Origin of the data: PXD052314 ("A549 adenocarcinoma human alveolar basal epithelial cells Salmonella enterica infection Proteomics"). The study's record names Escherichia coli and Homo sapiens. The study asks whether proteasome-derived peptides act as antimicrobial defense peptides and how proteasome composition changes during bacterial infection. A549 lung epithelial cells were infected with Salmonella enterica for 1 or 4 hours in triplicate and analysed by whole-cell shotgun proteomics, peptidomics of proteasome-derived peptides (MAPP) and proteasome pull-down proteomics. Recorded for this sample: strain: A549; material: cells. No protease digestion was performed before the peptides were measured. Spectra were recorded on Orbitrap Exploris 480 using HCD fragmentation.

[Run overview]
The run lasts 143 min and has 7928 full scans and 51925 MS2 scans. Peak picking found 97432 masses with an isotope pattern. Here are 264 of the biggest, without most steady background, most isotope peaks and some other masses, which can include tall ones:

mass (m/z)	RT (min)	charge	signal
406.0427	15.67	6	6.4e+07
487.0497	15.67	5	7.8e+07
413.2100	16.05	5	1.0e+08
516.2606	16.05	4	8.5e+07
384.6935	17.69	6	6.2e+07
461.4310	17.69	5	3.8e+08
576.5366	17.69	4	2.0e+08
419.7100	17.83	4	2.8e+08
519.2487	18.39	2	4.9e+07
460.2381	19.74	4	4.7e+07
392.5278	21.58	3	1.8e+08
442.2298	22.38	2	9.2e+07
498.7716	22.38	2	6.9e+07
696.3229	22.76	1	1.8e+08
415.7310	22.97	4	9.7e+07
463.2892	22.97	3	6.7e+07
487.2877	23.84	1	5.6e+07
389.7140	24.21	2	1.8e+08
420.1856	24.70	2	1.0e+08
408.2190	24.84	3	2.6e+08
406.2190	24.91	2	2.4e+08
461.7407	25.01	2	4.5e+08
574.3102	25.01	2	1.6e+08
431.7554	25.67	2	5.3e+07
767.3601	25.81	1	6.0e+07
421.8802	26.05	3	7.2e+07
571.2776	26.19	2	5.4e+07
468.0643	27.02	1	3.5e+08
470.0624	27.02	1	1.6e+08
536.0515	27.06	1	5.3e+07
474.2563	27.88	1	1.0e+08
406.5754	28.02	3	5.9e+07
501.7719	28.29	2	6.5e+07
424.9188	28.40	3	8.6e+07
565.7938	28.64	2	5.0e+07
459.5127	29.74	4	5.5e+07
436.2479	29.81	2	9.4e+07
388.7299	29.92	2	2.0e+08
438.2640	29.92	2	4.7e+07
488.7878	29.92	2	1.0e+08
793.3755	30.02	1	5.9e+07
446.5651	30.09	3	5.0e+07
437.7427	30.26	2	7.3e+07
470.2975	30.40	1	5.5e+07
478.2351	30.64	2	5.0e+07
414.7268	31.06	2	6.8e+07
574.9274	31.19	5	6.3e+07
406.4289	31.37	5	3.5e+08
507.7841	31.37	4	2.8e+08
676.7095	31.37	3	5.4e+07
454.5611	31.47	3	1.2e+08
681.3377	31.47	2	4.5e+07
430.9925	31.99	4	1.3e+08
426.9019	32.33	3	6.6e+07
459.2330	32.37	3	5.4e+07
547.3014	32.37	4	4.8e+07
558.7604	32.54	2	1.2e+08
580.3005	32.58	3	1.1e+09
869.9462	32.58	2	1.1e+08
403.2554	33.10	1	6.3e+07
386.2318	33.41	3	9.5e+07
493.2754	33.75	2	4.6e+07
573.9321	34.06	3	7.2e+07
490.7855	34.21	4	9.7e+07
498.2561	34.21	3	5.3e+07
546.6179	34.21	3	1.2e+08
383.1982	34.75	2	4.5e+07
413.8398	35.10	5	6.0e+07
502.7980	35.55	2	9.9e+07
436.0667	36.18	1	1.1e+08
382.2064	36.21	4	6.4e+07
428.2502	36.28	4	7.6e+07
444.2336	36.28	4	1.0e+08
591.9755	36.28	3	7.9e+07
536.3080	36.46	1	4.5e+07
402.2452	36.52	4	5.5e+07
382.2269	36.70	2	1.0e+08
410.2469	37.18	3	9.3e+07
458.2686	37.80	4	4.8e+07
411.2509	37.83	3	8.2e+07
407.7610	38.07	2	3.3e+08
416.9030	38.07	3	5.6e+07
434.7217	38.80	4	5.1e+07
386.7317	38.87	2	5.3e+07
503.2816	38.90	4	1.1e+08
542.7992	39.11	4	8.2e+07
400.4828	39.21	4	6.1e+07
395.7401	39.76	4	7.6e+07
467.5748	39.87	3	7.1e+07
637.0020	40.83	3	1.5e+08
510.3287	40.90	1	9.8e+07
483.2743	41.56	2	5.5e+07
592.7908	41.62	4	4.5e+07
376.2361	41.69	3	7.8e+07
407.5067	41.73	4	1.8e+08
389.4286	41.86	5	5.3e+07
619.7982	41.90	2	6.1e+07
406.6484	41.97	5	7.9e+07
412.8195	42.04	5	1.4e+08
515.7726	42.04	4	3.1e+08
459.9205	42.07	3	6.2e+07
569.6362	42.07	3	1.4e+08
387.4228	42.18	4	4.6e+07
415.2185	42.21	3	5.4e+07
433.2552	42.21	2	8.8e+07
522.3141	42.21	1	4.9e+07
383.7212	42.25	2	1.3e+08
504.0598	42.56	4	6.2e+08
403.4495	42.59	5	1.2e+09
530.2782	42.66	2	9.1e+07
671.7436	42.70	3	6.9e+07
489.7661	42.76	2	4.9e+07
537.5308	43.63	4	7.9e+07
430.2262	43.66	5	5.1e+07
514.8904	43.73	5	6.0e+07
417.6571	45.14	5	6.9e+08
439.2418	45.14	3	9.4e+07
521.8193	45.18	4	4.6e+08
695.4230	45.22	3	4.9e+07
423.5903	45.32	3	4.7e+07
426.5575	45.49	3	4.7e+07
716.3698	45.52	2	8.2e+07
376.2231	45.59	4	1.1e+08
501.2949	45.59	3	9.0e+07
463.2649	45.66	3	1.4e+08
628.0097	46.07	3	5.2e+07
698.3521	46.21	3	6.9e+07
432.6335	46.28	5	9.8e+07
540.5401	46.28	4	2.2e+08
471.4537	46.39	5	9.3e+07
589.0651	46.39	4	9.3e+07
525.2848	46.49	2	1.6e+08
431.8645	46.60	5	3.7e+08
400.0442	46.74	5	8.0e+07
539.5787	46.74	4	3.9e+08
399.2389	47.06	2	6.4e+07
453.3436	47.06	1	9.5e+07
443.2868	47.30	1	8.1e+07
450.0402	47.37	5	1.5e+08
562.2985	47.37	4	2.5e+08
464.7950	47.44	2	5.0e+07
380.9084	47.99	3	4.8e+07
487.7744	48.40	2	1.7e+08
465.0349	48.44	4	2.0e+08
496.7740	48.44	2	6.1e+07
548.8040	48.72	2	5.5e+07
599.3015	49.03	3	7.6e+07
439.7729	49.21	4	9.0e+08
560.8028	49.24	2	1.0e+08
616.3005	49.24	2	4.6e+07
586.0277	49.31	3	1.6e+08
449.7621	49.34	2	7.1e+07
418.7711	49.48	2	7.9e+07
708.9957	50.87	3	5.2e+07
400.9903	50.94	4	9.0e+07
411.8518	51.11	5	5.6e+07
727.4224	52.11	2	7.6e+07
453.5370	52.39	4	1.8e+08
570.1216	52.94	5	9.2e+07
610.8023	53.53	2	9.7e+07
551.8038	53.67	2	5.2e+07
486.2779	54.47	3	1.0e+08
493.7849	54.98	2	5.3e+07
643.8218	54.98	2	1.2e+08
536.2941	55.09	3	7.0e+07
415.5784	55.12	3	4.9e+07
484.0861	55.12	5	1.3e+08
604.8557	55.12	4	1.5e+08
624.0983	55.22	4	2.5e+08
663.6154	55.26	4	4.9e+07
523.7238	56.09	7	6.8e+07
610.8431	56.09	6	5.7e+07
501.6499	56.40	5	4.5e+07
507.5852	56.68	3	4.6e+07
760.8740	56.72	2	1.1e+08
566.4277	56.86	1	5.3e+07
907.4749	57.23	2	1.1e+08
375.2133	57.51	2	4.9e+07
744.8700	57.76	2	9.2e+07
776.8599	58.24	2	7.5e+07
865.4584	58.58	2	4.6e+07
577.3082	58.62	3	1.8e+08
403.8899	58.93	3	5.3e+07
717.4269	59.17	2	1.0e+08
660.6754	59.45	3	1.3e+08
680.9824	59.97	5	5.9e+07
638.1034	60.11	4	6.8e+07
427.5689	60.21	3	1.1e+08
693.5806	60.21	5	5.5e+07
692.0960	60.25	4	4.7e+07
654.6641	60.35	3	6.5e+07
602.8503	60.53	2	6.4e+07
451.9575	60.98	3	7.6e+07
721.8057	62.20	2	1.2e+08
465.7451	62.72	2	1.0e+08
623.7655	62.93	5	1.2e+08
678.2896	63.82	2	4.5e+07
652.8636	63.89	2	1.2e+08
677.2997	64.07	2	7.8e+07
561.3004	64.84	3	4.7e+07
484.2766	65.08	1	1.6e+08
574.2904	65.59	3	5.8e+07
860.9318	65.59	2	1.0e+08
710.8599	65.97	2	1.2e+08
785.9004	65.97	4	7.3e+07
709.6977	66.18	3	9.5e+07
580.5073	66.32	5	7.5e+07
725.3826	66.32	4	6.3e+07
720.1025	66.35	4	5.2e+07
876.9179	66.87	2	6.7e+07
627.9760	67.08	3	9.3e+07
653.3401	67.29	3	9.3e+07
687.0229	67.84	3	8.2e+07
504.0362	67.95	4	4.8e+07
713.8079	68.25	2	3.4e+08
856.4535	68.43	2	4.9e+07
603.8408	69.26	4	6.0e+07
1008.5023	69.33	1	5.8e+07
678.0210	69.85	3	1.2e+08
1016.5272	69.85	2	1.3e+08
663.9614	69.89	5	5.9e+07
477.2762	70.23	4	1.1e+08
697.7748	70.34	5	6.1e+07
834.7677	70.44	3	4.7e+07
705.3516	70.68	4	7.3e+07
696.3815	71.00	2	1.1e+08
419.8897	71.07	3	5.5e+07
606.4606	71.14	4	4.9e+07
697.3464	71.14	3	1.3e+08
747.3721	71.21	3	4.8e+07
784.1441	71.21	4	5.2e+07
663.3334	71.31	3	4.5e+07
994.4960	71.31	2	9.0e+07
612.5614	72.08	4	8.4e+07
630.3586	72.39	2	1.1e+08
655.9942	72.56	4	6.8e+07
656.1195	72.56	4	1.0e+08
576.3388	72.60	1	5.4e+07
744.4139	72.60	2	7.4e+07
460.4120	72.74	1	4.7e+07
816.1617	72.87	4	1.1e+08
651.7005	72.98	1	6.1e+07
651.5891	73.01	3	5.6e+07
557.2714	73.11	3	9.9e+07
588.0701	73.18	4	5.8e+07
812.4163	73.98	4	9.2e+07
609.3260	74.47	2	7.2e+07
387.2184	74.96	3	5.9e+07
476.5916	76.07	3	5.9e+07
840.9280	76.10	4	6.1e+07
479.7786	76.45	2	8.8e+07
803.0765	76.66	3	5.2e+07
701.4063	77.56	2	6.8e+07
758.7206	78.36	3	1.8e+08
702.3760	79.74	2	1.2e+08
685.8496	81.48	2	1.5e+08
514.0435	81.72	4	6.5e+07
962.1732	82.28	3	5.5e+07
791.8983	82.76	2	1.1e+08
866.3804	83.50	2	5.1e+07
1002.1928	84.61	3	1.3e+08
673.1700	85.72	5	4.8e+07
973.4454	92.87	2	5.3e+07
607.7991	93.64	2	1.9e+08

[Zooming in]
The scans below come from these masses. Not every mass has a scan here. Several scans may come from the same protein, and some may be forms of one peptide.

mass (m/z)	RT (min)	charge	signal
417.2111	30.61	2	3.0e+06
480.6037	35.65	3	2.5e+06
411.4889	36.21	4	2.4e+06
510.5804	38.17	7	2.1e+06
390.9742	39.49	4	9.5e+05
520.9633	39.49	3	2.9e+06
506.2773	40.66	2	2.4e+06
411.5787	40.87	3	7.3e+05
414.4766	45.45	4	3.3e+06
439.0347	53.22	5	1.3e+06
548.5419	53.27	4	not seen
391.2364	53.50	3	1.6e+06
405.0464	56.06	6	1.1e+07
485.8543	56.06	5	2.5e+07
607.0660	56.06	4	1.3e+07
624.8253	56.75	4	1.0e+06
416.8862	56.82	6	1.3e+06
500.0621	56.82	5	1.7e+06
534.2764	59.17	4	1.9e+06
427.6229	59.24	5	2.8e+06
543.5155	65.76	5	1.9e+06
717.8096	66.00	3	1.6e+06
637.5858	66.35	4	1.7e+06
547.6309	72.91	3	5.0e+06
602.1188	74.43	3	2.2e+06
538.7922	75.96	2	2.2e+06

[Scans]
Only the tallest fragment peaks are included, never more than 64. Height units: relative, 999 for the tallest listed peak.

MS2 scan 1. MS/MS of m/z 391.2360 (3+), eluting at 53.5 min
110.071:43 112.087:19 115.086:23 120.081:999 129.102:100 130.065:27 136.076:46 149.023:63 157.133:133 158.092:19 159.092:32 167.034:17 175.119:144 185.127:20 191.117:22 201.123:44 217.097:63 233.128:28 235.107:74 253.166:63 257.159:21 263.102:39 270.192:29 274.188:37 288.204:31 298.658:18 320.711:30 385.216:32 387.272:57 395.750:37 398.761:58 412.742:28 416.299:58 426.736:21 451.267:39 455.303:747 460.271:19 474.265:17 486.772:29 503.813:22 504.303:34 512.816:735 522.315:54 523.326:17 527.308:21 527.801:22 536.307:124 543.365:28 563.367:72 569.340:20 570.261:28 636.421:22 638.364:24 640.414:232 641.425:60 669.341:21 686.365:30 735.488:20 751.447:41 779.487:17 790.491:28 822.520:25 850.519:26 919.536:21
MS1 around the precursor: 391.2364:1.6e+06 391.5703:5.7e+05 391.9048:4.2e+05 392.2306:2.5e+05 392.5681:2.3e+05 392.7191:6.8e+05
Call: FDLRPGVIVR
Certainty: 99%
Source protein: S-adenosylmethionine synthase isoform type-2 (MAT2A, P31153) (or a close relative)
Matched peaks:
immonium R-NH3 112.087
immonium F 120.081
y1-NH3 158.092
y1 175.119
a2 235.107
y2-NH3 257.159
b2 263.102
internal LR 270.192
y2 274.188
y6(2+) 320.711
y3 387.272
y7(2+) 398.761
y8(2+) 455.303
y9-H2O(2+) 503.813
y9-NH3(2+) 504.303
y9(2+) 512.816
y5 543.365
y6 640.414
b6-NH3 669.341
b6 686.365
y7-NH3 779.487
Probably mixed in: AIPGKKGTPWEGGLFKLR, charge 5, m/z 391.83; its peaks: b2 185.127, y2 288.204, y3 416.299, y4 563.367, y7 790.491, b9 850.519, y8 919.536

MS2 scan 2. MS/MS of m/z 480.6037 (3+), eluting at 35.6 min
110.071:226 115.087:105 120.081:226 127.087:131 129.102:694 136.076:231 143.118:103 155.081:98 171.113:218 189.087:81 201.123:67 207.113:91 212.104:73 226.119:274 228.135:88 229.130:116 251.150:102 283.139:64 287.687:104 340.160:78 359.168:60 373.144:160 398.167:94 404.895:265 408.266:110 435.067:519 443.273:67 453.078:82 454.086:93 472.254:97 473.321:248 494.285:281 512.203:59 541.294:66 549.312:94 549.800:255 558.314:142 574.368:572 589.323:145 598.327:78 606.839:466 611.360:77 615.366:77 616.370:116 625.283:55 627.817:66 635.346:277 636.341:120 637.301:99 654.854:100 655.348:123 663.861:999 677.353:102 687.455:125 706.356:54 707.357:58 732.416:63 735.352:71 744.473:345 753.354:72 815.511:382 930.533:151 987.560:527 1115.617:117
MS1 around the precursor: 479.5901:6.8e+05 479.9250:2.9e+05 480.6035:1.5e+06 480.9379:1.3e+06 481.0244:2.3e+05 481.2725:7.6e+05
Call: IGGPQGDAGLTGRKI
Certainty: 99%
Source protein: S-adenosylmethionine synthase isoform type-2 (MAT2A, P31153)
Matched peaks:
internal GP-CO 127.087
a2 143.118
internal GP 155.081
b2 171.113
internal GGP 212.104
internal PQ 226.119
b3 228.135
internal GPQ 283.139
y5(2+) 287.687
internal GGPQ 340.160
internal PQGD 398.167
y12(3+) 404.895
internal TGRK 443.273
y4 473.321
y10(2+) 494.285
y11-H2O(2+) 549.312
y11-NH3(2+) 549.800
y11(2+) 558.314
y5 574.368
y12-NH3(2+) 598.327
y12(2+) 606.839
y13(2+) 635.346
b14(2+) 654.854
y14-NH3(2+) 655.348
y14(2+) 663.861
y6 687.455
y7 744.473
b9 753.354
y8 815.511
y9 930.533
y10 987.560
y11 1115.617

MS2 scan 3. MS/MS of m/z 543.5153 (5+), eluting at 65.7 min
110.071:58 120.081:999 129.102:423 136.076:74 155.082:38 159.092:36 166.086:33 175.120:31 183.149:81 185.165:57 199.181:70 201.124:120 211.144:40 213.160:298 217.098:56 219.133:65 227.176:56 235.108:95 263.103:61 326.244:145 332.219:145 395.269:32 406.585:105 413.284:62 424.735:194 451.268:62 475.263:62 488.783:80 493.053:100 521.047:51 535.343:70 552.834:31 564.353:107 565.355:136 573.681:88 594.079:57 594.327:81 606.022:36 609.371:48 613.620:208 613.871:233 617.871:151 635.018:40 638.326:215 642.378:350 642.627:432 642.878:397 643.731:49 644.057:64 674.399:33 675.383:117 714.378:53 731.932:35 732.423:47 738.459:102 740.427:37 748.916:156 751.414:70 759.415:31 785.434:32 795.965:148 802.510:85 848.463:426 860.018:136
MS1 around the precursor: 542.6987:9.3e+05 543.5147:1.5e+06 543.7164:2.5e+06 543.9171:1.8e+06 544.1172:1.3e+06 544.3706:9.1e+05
Call: FDLRPGVIVRDLDLKKPIYQRTA
Certainty: 90%
Source protein: S-adenosylmethionine synthase isoform type-2 (MAT2A, P31153)
Matched peaks:
immonium F 120.081
immonium Y 136.076
a2 235.108
b2 263.103
y10(3+) 406.585
y7(2+) 424.735
y4 475.263
y8(2+) 488.783
y9(2+) 552.834
y15(3+) 606.022
y10(2+) 609.371
y5 638.326
b13(2+) 748.916
y6 751.414
internal PIYQRT 759.415
b7 785.434
y7 848.463

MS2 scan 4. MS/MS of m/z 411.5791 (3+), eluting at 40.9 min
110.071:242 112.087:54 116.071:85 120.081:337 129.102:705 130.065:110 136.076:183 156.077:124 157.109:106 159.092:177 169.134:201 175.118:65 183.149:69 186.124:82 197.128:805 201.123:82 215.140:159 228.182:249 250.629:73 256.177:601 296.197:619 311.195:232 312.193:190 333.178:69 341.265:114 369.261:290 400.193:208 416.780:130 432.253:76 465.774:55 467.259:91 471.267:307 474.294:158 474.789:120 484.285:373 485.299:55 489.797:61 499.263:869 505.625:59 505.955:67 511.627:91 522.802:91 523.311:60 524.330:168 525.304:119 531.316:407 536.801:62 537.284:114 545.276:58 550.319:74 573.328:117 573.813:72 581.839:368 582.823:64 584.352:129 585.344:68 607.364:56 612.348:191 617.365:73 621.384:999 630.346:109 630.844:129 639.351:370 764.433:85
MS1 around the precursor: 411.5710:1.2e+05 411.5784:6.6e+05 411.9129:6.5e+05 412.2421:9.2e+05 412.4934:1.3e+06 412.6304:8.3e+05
Call: DRGAVLPIRVH
Certainty: 99%
Source protein: S-adenosylmethionine synthase isoform type-2 (MAT2A, P31153)
Matched peaks:
immonium H 110.071
immonium R-NH3 112.087
y1 156.077
y5(2+) 311.195
internal IRV 369.261
b4 400.193
a5 471.267
b9(2+) 489.797
b5 499.263
y4 524.330
a6 584.352
b6 612.348
y5 621.384

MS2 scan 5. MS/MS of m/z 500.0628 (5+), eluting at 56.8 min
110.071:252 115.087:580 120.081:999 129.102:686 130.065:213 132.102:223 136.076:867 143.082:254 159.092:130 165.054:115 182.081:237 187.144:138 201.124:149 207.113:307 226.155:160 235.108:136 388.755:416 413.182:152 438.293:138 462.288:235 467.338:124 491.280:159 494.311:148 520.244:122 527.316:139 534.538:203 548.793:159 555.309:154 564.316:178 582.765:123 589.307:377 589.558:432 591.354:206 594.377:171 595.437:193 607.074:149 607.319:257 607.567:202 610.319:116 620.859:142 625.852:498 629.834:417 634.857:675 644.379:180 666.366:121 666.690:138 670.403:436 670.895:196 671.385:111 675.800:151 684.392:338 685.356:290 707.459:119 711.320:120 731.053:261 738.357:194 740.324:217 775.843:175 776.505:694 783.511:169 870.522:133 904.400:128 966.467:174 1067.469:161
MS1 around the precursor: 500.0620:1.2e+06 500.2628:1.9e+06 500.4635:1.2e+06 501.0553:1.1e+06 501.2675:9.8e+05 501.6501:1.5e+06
Call: AAYGHFGRDSFPWEVPKKLKY
Certainty: 90%
Source protein: S-adenosylmethionine synthase isoform type-2 (MAT2A, P31153)
Matched peaks:
immonium H 110.071
a2 115.087
immonium F 120.081
immonium Y 136.076
b2 143.082
immonium W 159.092
y1 182.081
y6(2+) 388.755
internal PWE 413.182
y7(2+) 438.293
internal PKKL 467.338
y10(2+) 644.379
y16(3+) 666.366
y18(3+) 731.053
y6 776.505

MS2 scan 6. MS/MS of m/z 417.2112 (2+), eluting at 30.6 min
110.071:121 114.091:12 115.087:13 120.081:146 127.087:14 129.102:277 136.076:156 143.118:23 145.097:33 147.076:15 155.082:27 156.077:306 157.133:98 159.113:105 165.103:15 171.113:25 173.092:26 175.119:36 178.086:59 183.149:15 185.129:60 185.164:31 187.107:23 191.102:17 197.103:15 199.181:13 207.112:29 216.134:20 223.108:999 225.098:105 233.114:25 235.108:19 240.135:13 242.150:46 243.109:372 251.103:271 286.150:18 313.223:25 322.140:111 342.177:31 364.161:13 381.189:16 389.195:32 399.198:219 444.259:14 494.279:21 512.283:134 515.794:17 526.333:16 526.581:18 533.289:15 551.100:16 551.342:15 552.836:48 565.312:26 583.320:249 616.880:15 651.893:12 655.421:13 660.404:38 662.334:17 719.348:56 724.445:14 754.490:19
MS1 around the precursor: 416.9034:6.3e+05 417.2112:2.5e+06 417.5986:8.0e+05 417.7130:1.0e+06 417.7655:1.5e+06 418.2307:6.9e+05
Call: SYAIGVSH
Certainty: 99%
Source protein: S-adenosylmethionine synthase isoform type-2 (MAT2A, P31153)
Matched peaks:
immonium H 110.071
immonium Y 136.076
internal IG-CO 143.118
y1 156.077
internal AI-CO 157.133
internal VS-CO 159.113
internal IG 171.113
internal AI 185.129
internal VS 187.107
internal YA-CO 207.112
a2 223.108
y2-H2O 225.098
internal YA 235.108
internal AIG 242.150
y2 243.109
b2 251.103
b3 322.140
y3 342.177
y4-H2O 381.189
y4 399.198
y5 512.283
y6-H2O 565.312
y6 583.320

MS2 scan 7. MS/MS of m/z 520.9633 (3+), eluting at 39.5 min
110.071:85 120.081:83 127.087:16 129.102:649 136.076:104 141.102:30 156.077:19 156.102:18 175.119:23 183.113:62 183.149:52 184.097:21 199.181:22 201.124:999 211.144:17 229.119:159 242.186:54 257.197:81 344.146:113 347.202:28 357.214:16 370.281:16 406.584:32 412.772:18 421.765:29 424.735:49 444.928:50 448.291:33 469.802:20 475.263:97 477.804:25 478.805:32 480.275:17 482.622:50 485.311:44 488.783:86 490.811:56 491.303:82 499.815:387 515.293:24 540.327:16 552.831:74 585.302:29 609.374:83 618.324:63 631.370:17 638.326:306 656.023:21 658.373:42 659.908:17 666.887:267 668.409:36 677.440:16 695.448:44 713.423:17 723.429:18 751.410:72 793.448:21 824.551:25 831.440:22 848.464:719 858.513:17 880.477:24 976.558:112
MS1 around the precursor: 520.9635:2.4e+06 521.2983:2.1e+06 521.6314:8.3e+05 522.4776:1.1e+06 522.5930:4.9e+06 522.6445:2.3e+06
Compared with scan 3, this peptide measures about 1152.67 Da lighter. Shared peaks include that scan's y5, y6, y7, y7(2+), y8(2+), y9(2+), y10(2+) and y10(3+).
Call: DLDLKKPIYQRTA
Certainty: 99%
Source protein: S-adenosylmethionine synthase isoform type-2 (MAT2A, P31153)
Matched peaks:
immonium Y 136.076
internal PI-CO 183.149
a2 201.124
internal PI 211.144
b2 229.119
internal LK 242.186
internal KK 257.197
b3 344.146
y3 347.202
b6(2+) 357.214
internal LKK 370.281
y10(3+) 406.584
y7(2+) 424.735
y11(3+) 444.928
y4 475.263
y8-NH3(2+) 480.275
y12(3+) 482.622
internal DLKK 485.311
y8(2+) 488.783
prec-NH3(3+) 515.293
y9(2+) 552.831
y10(2+) 609.374
y5 638.326
y11-NH3(2+) 658.373
y11(2+) 666.887
b6 713.423
y12(2+) 723.429
y6 751.410
b7-NH3 793.448
y7-NH3 831.440
y7 848.464
y8 976.558

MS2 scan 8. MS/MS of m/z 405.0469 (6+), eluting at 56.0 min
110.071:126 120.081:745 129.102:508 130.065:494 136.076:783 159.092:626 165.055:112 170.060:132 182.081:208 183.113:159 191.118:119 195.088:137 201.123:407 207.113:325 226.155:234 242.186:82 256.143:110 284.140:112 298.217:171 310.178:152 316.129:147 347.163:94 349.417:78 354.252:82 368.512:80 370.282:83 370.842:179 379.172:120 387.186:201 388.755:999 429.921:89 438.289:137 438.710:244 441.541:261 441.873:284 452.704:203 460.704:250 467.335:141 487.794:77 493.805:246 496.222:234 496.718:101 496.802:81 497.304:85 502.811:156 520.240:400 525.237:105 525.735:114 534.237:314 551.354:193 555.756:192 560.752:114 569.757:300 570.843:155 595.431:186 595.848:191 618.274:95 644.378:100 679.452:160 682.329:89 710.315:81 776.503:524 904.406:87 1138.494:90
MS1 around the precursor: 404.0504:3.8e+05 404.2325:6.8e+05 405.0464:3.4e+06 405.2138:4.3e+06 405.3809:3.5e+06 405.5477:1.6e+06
Relative to scan 5, this peptide measures about 71.04 Da lighter. The peaks in common include that scan's y1, y6, y6(2+), y7(2+) and y10(2+).
Call: AYGHFGRDSFPWEVPKKLKY
Certainty: 99%
Source protein: S-adenosylmethionine synthase isoform type-2 (MAT2A, P31153)
Matched peaks:
immonium H 110.071
immonium F 120.081
immonium Y 136.076
immonium W 159.092
y1 182.081
internal GH 195.088
a2 207.113
internal PK 226.155
internal KL 242.186
internal PW-CO 256.143
internal PW 284.140
y2 310.178
internal WE 316.129
internal PKK 354.252
internal KKL 370.282
y6(2+) 388.755
y10(3+) 429.921
y7(2+) 438.289
b8(2+) 452.704
internal PKKL 467.335
y8-H2O(2+) 493.805
b9(2+) 496.222
y8(2+) 502.811
y4 551.354
b10-H2O(2+) 560.752
b10(2+) 569.757
internal PKKLK 595.431
y9(2+) 595.848
b11(2+) 618.274
y10(2+) 644.378
y5 679.452
y6 776.503
b8 904.406
b10 1138.494

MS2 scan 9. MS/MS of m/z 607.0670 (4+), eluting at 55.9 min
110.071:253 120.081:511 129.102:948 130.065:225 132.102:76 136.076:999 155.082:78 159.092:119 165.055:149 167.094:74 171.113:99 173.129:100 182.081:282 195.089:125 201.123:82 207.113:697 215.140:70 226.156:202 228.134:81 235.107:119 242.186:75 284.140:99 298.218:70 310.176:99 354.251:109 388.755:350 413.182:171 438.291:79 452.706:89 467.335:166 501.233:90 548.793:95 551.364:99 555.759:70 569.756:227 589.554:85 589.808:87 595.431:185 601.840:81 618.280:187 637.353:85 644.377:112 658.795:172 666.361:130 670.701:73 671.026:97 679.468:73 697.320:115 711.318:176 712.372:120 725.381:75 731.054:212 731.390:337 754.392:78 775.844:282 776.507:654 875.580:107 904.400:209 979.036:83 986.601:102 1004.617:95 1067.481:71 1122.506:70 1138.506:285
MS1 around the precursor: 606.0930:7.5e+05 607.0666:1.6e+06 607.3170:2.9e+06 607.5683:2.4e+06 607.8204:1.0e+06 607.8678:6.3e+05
Same neutral mass as scan 8, in a different charge state and at about the same time. Shared peaks include that scan's b10(2+), b11(2+), y1, y2, y6, y6(2+), y7(2+) and y10(2+).
Call: AYGHFGRDSFPWEVPKKLKY
Certainty: 99%
Source protein: S-adenosylmethionine synthase isoform type-2 (MAT2A, P31153)
Matched peaks:
immonium H 110.071
immonium F 120.081
immonium Y 136.076
immonium W 159.092
internal GH-CO 167.094
y1 182.081
internal GH 195.089
a2 207.113
internal PK 226.156
b2 235.107
internal KL 242.186
internal PW 284.140
y2 310.176
internal PKK 354.251
y6(2+) 388.755
internal PWE 413.182
y7(2+) 438.291
b8(2+) 452.706
internal PKKL 467.335
b10(2+) 569.756
internal PKKLK 595.431
b11(2+) 618.280
y10(2+) 644.377
y16(3+) 666.361
b12(2+) 711.318
y18(3+) 731.054
y18(3+) 13C 731.390
b13(2+) 775.844
y6 776.507
y7 875.580
b8 904.400
y8-H2O 986.601
y8 1004.617
b10 1138.506

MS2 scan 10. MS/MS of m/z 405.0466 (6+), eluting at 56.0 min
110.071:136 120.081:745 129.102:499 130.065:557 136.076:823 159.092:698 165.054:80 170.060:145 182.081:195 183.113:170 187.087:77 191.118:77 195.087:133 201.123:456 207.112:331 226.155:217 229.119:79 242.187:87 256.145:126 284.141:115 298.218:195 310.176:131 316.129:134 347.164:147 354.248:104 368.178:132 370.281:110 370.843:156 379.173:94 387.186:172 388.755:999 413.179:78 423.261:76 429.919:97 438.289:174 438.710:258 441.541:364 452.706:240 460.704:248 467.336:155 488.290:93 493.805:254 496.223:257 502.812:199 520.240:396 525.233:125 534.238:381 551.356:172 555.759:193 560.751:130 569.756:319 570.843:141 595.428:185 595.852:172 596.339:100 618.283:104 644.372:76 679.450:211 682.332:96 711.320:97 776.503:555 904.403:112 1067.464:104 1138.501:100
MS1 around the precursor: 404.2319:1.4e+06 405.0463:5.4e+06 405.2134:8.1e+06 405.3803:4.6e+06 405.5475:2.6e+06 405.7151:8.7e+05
Same precursor as scan 8 and at about the same time. Recurring here: that scan's y5, y6, y6(2+), y7(2+), y8(2+), y9(2+), y10(2+) and y10(3+).
Call: AYGHFGRDSFPWEVPKKLKY
Certainty: 99%
Source protein: S-adenosylmethionine synthase isoform type-2 (MAT2A, P31153)
Matched peaks:
immonium H 110.071
immonium F 120.081
immonium Y 136.076
immonium W 159.092
y1 182.081
internal GH 195.087
internal EV-CO 201.123
a2 207.112
internal PK 226.155
internal EV 229.119
internal KL 242.187
internal PW-CO 256.145
internal PW 284.141
y2 310.176
internal WE 316.129
internal PKK 354.248
internal KKL 370.281
y6(2+) 388.755
internal PWE 413.179
y3 423.261
y10(3+) 429.919
y7(2+) 438.289
b8(2+) 452.706
internal PKKL 467.336
y8-H2O(2+) 493.805
b9(2+) 496.223
y8(2+) 502.812
y4 551.356
b10-H2O(2+) 560.751
b10(2+) 569.756
internal PKKLK 595.428
y9(2+) 595.852
b11(2+) 618.283
y10(2+) 644.372
y5 679.450
b12(2+) 711.320
y6 776.503
b8 904.403
b10 1138.501

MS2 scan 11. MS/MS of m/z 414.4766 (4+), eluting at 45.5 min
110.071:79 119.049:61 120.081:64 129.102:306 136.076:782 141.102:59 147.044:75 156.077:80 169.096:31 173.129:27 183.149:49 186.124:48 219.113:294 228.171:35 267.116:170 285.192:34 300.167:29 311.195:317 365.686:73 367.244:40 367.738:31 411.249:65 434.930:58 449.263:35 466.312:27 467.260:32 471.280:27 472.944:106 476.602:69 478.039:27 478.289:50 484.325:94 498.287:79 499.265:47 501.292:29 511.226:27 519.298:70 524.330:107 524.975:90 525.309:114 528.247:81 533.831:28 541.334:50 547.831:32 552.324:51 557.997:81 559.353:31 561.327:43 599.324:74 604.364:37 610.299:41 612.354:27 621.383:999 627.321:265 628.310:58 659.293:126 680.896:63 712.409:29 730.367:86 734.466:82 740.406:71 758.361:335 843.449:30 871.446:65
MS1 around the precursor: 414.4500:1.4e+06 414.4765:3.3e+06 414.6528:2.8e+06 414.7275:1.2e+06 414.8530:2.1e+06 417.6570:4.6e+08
Against scan 4, the neutral mass is about 422.16 Da heavier. Shared peaks include scan 4's y1, y4, y5 and y5(2+).
Call: YMQDRGAVLPIRVH
Certainty: 99%
Source protein: S-adenosylmethionine synthase isoform type-2 (MAT2A, P31153)
Matched peaks:
immonium H 110.071
immonium Y 136.076
y1 156.077
a2 267.116
y5(2+) 311.195
internal PIR 367.244
y6(2+) 367.738
y3 411.249
internal PIRV 466.312
y4 524.330
y10(2+) 559.353
y5 621.383
y12(2+) 680.896
y6 734.466

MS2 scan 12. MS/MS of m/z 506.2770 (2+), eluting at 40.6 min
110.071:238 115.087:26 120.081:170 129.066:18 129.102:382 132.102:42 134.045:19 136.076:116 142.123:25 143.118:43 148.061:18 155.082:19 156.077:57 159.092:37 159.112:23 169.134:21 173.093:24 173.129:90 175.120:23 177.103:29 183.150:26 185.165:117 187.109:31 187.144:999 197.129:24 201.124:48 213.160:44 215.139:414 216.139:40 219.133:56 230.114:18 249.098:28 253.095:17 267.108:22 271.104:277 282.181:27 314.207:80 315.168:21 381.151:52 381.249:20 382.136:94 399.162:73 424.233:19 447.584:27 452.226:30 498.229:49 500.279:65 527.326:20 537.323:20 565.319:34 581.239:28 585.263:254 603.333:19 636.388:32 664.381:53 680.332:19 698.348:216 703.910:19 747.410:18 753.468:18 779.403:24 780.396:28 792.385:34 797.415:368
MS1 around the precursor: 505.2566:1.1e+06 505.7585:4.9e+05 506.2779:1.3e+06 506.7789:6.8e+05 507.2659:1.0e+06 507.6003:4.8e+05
Call: TIVISVQHD
Certainty: 99%
Source protein: S-adenosylmethionine synthase isoform type-2 (MAT2A, P31153)
Matched peaks:
immonium H 110.071
y1 134.045
internal SV-CO 159.112
internal IS-CO 173.129
internal IV-CO 185.165
internal SV 187.109
a2 187.144
b2-H2O 197.129
internal IS 201.124
internal IV 213.160
b2 215.139
y2-H2O 253.095
y2 271.104
b3 314.207
internal SVQ 315.168
y3-H2O 381.151
y3-NH3 382.136
y3 399.162
internal SVQH 452.226
y4 498.229
y5 585.263
y6-H2O 680.332
y6 698.348
y7-H2O 779.403
y7-NH3 780.396
y7 797.415

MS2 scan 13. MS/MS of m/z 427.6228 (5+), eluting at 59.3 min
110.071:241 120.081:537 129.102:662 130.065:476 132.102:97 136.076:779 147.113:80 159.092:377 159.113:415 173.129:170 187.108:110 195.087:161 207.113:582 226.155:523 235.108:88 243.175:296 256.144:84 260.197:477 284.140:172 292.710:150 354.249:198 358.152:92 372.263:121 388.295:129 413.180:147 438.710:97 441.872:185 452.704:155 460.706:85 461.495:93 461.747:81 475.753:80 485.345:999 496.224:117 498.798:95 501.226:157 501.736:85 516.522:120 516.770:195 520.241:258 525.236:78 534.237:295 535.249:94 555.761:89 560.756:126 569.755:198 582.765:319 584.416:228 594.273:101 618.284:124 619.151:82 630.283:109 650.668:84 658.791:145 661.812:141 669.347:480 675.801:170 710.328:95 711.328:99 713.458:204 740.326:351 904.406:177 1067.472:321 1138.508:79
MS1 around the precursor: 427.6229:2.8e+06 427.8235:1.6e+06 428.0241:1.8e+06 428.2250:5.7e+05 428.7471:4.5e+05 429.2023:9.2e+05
Against scan 10, the neutral mass is about 291.16 Da lighter. The peaks in common include that scan's b8, b8(2+), b9(2+), b10, b10(2+), b11(2+) and b12(2+). Shifted by that mass, divided by the ion's charge: scan 10's y3 to 132.102 (y1 here), y4 to 260.197 (y2 here), y5 to 388.295 (y3 here), y6 to 485.345 (y4 here), y6(2+) to 243.175 (y4(2+) here).
Call: AYGHFGRDSFPWEVPKKL
Certainty: 99%
Source protein: S-adenosylmethionine synthase isoform type-2 (MAT2A, P31153)
Matched peaks:
immonium H 110.071
immonium F 120.081
y1 132.102
immonium Y 136.076
immonium W 159.092
internal GH 195.087
a2 207.113
internal PK 226.155
b2 235.108
y4(2+) 243.175
internal PW-CO 256.144
y2 260.197
internal PW 284.140
y5(2+) 292.710
internal PKK 354.249
internal YGH 358.152
y3 388.295
internal PWE 413.180
b8(2+) 452.704
y4 485.345
b9(2+) 496.224
y8(2+) 498.798
b10-H2O(2+) 560.756
b10(2+) 569.755
y5 584.416
b11(2+) 618.284
b12(2+) 711.328
y6 713.458
b8 904.406
b10 1138.508

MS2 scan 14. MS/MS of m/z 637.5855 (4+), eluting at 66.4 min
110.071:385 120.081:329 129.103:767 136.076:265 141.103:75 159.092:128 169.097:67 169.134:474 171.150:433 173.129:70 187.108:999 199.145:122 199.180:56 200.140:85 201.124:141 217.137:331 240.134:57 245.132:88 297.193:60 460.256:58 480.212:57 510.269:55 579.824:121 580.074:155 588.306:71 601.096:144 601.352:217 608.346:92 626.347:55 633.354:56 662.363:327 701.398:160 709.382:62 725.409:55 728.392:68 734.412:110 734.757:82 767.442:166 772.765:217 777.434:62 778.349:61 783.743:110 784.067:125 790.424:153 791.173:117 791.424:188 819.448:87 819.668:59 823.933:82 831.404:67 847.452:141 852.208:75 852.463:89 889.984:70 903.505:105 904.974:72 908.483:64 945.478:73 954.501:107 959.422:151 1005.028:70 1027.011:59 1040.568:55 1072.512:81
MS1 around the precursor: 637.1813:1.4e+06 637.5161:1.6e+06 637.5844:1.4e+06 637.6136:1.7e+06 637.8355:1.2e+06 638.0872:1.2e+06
Call: VVPAKYLDEDTIYHLQPSGRFV
Certainty: 90%
Source protein: S-adenosylmethionine synthase isoform type-2 (MAT2A, P31153)
Matched peaks:
immonium H 110.071
immonium F 120.081
immonium Y 136.076
a2 171.150
b2 199.145
internal PAK 297.193
internal PAKY 460.256
y6 662.363
y12(2+) 709.382
y20(3+) 783.743
y7 790.424
y8 903.505
y16(2+) 945.478
y17(2+) 1027.011
y9 1040.568

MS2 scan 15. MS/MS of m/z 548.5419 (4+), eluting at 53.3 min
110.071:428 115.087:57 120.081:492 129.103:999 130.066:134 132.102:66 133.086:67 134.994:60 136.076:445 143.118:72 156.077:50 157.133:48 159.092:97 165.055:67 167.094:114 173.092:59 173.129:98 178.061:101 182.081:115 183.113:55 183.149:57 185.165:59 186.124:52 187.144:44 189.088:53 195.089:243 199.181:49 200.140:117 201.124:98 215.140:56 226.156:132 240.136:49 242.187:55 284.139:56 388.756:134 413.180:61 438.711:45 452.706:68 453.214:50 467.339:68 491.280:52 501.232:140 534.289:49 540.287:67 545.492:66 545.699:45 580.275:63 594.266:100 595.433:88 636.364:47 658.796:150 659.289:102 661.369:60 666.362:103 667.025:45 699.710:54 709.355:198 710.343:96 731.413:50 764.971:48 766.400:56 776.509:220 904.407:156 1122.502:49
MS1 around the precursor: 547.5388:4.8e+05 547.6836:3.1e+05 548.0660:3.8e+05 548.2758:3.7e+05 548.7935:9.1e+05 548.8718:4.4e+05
Against scan 10, this peptide measures about 234.10 Da lighter. Shared peaks include that scan's y1, y6 and y6(2+). Moved by the same mass, divided by the ion's charge: scan 10's b10 to 904.407 (b8 here), b10(2+) to 452.706 (b8(2+) here), b11(2+) to 501.232 (b9(2+) here), b12(2+) to 594.266 (b10(2+) here).
Call: GHFGRDSFPWEVPKKLKY
Certainty: 90%
Source protein: S-adenosylmethionine synthase isoform type-2 (MAT2A, P31153)
Matched peaks:
immonium H 110.071
immonium F 120.081
immonium Y 136.076
immonium W 159.092
a2 167.094
y1 182.081
b2 195.089
internal PK 226.156
internal KL 242.187
internal PW 284.139
y6(2+) 388.756
internal PWE 413.180
b8(2+) 452.706
b9(2+) 501.232
y17(4+) 534.289
b10(2+) 594.266
internal PKKLK 595.433
b11(2+) 658.796
y16(3+) 666.362
y6 776.509
b8 904.407

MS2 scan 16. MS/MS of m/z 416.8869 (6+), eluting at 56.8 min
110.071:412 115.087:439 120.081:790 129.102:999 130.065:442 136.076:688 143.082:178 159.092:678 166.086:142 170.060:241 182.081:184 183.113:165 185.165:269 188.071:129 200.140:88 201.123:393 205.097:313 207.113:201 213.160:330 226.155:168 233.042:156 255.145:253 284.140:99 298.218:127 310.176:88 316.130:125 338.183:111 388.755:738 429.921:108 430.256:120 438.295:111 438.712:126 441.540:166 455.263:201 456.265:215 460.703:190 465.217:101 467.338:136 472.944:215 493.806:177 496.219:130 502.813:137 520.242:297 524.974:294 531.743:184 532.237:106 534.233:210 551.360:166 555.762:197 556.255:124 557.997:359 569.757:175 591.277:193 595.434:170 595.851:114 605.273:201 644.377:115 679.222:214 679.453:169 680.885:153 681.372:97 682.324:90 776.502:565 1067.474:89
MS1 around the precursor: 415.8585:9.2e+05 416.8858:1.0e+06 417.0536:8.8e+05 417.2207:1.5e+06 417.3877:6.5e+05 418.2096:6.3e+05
Same neutral mass as scan 5, at another charge and at about the same time. The peaks in common include scan 5's b2, y1, y6, y6(2+), y7(2+) and y10(2+).
Call: AAYGHFGRDSFPWEVPKKLKY
Certainty: 99%
Source protein: S-adenosylmethionine synthase isoform type-2 (MAT2A, P31153)
Matched peaks:
immonium H 110.071
a2 115.087
immonium F 120.081
immonium Y 136.076
b2 143.082
immonium W 159.092
y1 182.081
internal FG 205.097
internal PK 226.155
internal PW 284.140
y2 310.176
internal WE 316.130
y6(2+) 388.755
y10(3+) 429.921
y10(3+) 13C 430.256
y7(2+) 438.295
internal PKKL 467.338
y8-H2O(2+) 493.806
y8(2+) 502.813
b10(2+) 531.743
y4 551.360
internal PKKLK 595.434
y9(2+) 595.851
b11(2+) 605.273
y10(2+) 644.377
y5 679.453
y6 776.502

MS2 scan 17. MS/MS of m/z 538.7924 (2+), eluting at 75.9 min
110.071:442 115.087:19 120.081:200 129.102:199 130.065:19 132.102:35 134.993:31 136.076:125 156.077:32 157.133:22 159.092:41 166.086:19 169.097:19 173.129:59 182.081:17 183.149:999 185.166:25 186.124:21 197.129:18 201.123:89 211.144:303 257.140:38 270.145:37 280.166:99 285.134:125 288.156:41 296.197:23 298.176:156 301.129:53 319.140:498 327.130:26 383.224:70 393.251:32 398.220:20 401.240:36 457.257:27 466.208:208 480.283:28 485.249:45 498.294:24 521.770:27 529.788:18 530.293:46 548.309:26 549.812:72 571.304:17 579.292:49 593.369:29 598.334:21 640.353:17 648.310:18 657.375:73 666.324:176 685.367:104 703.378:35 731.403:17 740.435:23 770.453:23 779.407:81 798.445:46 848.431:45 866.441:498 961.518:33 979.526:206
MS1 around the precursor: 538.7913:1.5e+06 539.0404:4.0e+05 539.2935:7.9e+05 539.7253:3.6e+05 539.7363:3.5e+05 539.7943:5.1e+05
Call: PLSISIFHY
Certainty: 99%
Source protein: S-adenosylmethionine synthase isoform type-2 (MAT2A, P31153)
Matched peaks:
immonium H 110.071
immonium F 120.081
immonium Y 136.076
internal LS-CO 173.129
y1 182.081
a2 183.149
internal LS 201.123
b2 211.144
internal FH-CO 257.140
internal SIS-H2O 270.145
b3-H2O 280.166
internal FH 285.134
internal SIS 288.156
b3 298.176
y2-H2O 301.129
y2 319.140
b4-H2O 393.251
internal IFH 398.220
internal LSIS 401.240
y3 466.208
b5-H2O 480.283
internal SIFH 485.249
b5 498.294
prec-H2O(2+) 529.788
y4 579.292
b6-H2O 593.369
y5-H2O 648.310
y5 666.324
b7-H2O 740.435
y6 779.407
y7-H2O 848.431
y7 866.441
y8-H2O 961.518
y8 979.526

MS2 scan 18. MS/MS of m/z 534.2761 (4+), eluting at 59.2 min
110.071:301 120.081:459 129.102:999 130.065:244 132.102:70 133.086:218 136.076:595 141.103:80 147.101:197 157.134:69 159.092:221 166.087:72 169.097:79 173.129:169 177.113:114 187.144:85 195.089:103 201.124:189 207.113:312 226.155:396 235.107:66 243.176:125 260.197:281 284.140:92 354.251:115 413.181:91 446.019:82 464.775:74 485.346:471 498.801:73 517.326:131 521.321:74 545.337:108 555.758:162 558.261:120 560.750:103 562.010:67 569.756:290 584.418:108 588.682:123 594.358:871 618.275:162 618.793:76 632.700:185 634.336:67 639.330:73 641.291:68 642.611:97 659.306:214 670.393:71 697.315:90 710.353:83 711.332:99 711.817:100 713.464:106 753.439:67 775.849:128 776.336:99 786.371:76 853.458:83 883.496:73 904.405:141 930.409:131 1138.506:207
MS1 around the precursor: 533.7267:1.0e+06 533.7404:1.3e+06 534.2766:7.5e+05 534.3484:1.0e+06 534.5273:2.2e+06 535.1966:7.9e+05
Same neutral mass as scan 13, in a different charge state and at about the same time. Recurring here: that scan's b12(2+), y1, y2, y4, y4(2+), y5, y6 and y8(2+).
Call: AYGHFGRDSFPWEVPKKL
Certainty: 99%
Source protein: S-adenosylmethionine synthase isoform type-2 (MAT2A, P31153)
Matched peaks:
immonium H 110.071
immonium F 120.081
y1 132.102
immonium Y 136.076
immonium W 159.092
a2 207.113
b2 235.107
y4(2+) 243.176
y2 260.197
internal PKK 354.251
internal PWE 413.181
y4 485.346
y8(2+) 498.801
b10-H2O(2+) 560.750
b10(2+) 569.756
y5 584.418
b11(2+) 618.275
b12(2+) 711.332
y6 713.464
b13(2+) 775.849
y14(2+) 853.458
b8 904.405
b10 1138.506

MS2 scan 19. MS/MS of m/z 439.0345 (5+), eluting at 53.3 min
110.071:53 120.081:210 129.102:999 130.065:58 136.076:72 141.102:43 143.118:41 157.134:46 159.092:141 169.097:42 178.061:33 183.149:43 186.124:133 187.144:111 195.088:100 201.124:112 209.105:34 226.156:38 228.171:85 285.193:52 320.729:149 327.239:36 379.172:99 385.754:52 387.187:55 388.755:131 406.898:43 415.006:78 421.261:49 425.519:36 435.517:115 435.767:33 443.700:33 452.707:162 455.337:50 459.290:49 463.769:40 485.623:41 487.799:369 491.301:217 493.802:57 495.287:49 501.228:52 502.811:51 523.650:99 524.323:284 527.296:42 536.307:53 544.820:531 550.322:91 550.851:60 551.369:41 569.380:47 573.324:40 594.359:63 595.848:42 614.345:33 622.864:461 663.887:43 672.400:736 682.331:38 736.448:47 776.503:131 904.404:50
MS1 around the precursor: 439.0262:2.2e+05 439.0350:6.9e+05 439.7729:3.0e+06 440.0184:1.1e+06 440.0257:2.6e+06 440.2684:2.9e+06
The same neutral mass as scan 15, at another charge and at about the same time. Recurring here: that scan's b2, b8, b8(2+), b9(2+), y6 and y6(2+).
Call: GHFGRDSFPWEVPKKLKY
Certainty: 90%
Source protein: S-adenosylmethionine synthase isoform type-2 (MAT2A, P31153)
Matched peaks:
immonium H 110.071
immonium F 120.081
immonium Y 136.076
immonium W 159.092
b2 195.088
b7(2+) 379.172
y6(2+) 388.755
b8-H2O(2+) 443.700
b8(2+) 452.707
y8-H2O(2+) 493.802
b9(2+) 501.228
y8(2+) 502.811
y9(2+) 595.848
y6 776.503
b8 904.404

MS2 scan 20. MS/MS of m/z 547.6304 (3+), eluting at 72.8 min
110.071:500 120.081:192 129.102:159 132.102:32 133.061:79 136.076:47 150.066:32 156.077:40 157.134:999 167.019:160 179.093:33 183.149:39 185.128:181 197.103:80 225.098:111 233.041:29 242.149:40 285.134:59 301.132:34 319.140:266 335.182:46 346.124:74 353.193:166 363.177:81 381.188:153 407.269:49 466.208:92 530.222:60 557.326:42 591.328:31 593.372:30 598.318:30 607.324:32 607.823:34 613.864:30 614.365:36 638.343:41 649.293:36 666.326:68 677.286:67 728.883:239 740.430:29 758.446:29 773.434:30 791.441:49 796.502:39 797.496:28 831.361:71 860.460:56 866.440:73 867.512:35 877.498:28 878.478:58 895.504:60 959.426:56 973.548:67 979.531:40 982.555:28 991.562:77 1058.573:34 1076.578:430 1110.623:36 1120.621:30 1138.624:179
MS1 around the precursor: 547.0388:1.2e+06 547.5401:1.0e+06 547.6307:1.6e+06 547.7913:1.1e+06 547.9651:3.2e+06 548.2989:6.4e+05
Relative to scan 17, the neutral mass is about 564.30 Da heavier. Recurring here: scan 17's y2, y3, y5, y7 and y8.
Call: AIGVSHPLSISIFHY
Certainty: 99%
Source protein: S-adenosylmethionine synthase isoform type-2 (MAT2A, P31153)
Matched peaks:
immonium H 110.071
immonium F 120.081
immonium Y 136.076
a2 157.134
b2 185.128
internal SH-CO 197.103
internal SH 225.098
b3 242.149
internal FH 285.134
y2-H2O 301.132
y2 319.140
internal GVSH 381.188
y3 466.208
y10-H2O(2+) 598.318
y10(2+) 607.324
y10(2+) 13C 607.823
y5 666.326
y13(2+) 728.883
y7 866.440
y8 979.531
y9-H2O 1058.573
y9 1076.578

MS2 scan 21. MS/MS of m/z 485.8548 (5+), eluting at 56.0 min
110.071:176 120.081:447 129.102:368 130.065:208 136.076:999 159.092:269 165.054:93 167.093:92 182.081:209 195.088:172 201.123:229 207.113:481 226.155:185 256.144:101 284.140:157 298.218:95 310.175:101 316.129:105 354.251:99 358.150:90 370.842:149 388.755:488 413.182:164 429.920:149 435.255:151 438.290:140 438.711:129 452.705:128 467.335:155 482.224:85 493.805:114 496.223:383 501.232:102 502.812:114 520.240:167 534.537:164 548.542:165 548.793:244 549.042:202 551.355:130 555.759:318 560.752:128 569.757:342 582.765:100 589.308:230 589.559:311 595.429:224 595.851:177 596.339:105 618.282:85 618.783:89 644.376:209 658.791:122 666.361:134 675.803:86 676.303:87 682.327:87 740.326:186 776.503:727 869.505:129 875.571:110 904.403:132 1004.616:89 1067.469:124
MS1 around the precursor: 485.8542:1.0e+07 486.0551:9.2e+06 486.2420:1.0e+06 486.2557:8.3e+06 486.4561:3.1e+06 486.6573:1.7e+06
Same neutral mass as scan 8, in a different charge state and at about the same time. The peaks in common include scan 8's y4, y6, y6(2+), y7(2+), y8(2+), y9(2+), y10(2+) and y10(3+).
Call: AYGHFGRDSFPWEVPKKLKY
Certainty: 99%
Source protein: S-adenosylmethionine synthase isoform type-2 (MAT2A, P31153)
Matched peaks:
immonium H 110.071
immonium F 120.081
immonium Y 136.076
immonium W 159.092
internal GH-CO 167.093
y1 182.081
internal GH 195.088
a2 207.113
internal PK 226.155
internal PW-CO 256.144
internal PW 284.140
y2 310.175
internal WE 316.129
internal PKK 354.251
internal YGH 358.150
y6(2+) 388.755
internal PWE 413.182
y10(3+) 429.920
y7(2+) 438.290
b8(2+) 452.705
internal PKKL 467.335
y8-H2O(2+) 493.805
b9(2+) 496.223
y8(2+) 502.812
y4 551.355
b10-H2O(2+) 560.752
b10(2+) 569.757
internal PKKLK 595.429
y9(2+) 595.851
b11(2+) 618.282
b11(2+) 13C 618.783
y10(2+) 644.376
y16(3+) 666.361
y6 776.503
y7 875.571
b8 904.403
y8 1004.616

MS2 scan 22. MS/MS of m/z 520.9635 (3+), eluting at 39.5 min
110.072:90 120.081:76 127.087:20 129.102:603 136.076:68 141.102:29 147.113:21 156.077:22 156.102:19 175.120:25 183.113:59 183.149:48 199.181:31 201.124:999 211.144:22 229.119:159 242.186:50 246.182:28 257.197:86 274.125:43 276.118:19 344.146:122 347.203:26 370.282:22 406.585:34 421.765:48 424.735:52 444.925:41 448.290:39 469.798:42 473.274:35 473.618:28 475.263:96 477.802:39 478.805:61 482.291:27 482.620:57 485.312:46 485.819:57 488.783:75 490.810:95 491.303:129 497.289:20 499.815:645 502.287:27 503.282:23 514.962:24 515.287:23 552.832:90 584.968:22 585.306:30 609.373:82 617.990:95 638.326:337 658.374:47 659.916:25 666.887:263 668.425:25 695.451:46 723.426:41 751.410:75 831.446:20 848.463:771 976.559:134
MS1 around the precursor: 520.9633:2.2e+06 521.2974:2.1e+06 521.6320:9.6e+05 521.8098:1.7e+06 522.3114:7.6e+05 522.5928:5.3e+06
Same precursor as scan 7 and at about the same time. The peaks in common include that scan's y8(2+), y9(2+), y10(2+), y10(3+), y11(2+), y11(3+), y12(2+) and y12(3+).
Call: DLDLKKPIYQRTA
Certainty: 99%
Source protein: S-adenosylmethionine synthase isoform type-2 (MAT2A, P31153)
Matched peaks:
immonium Y 136.076
internal PI-CO 183.149
a2 201.124
internal PI 211.144
b2 229.119
internal LK 242.186
internal KK 257.197
b3 344.146
y3 347.203
internal LKK 370.282
y10(3+) 406.585
y7(2+) 424.735
y11(3+) 444.925
y4 475.263
y12(3+) 482.620
internal DLKK 485.312
y8(2+) 488.783
prec-H2O(3+) 514.962
prec-NH3(3+) 515.287
y9(2+) 552.832
y10(2+) 609.373
y5 638.326
y11-NH3(2+) 658.374
y11(2+) 666.887
y12(2+) 723.426
y6 751.410
y7 848.463
y8 976.559

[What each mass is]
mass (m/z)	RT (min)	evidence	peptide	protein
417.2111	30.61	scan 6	SYAIGVSH	MAT2A
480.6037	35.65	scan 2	IGGPQGDAGLTGRKI	MAT2A
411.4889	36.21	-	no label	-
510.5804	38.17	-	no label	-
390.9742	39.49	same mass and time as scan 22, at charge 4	DLDLKKPIYQRTA	MAT2A
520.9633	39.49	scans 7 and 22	DLDLKKPIYQRTA	MAT2A
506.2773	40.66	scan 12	TIVISVQHD	MAT2A
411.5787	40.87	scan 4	DRGAVLPIRVH	MAT2A
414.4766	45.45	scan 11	YMQDRGAVLPIRVH	MAT2A
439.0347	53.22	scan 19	GHFGRDSFPWEVPKKLKY	MAT2A
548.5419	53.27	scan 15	GHFGRDSFPWEVPKKLKY	MAT2A
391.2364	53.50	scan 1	FDLRPGVIVR	MAT2A (or a close relative)
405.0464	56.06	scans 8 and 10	AYGHFGRDSFPWEVPKKLKY	MAT2A
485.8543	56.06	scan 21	AYGHFGRDSFPWEVPKKLKY	MAT2A
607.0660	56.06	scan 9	AYGHFGRDSFPWEVPKKLKY	MAT2A
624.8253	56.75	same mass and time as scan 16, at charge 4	AAYGHFGRDSFPWEVPKKLKY	MAT2A
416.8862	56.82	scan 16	AAYGHFGRDSFPWEVPKKLKY	MAT2A
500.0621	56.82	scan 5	AAYGHFGRDSFPWEVPKKLKY	MAT2A
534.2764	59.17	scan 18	AYGHFGRDSFPWEVPKKL	MAT2A
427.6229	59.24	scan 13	AYGHFGRDSFPWEVPKKL	MAT2A
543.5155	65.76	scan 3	FDLRPGVIVRDLDLKKPIYQRTA	MAT2A
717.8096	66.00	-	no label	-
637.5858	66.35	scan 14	VVPAKYLDEDTIYHLQPSGRFV	MAT2A
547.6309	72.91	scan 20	AIGVSHPLSISIFHY	MAT2A
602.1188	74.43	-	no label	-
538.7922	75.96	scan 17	PLSISIFHY	MAT2A

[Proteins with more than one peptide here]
- Scans 1, 2, 3, 4, 5, 6, 7, 8, 9, 10, 11, 12, 13, 14, 15, 16, 17, 18, 19, 20, 21 and 22: 15 peptides of S-adenosylmethionine synthase isoform type-2 (MAT2A, P31153). These scans cover residues 188-210, 230-266, 319-335 and 353-395 of its 395 residues. 1 of the peptides could also come from a close relative.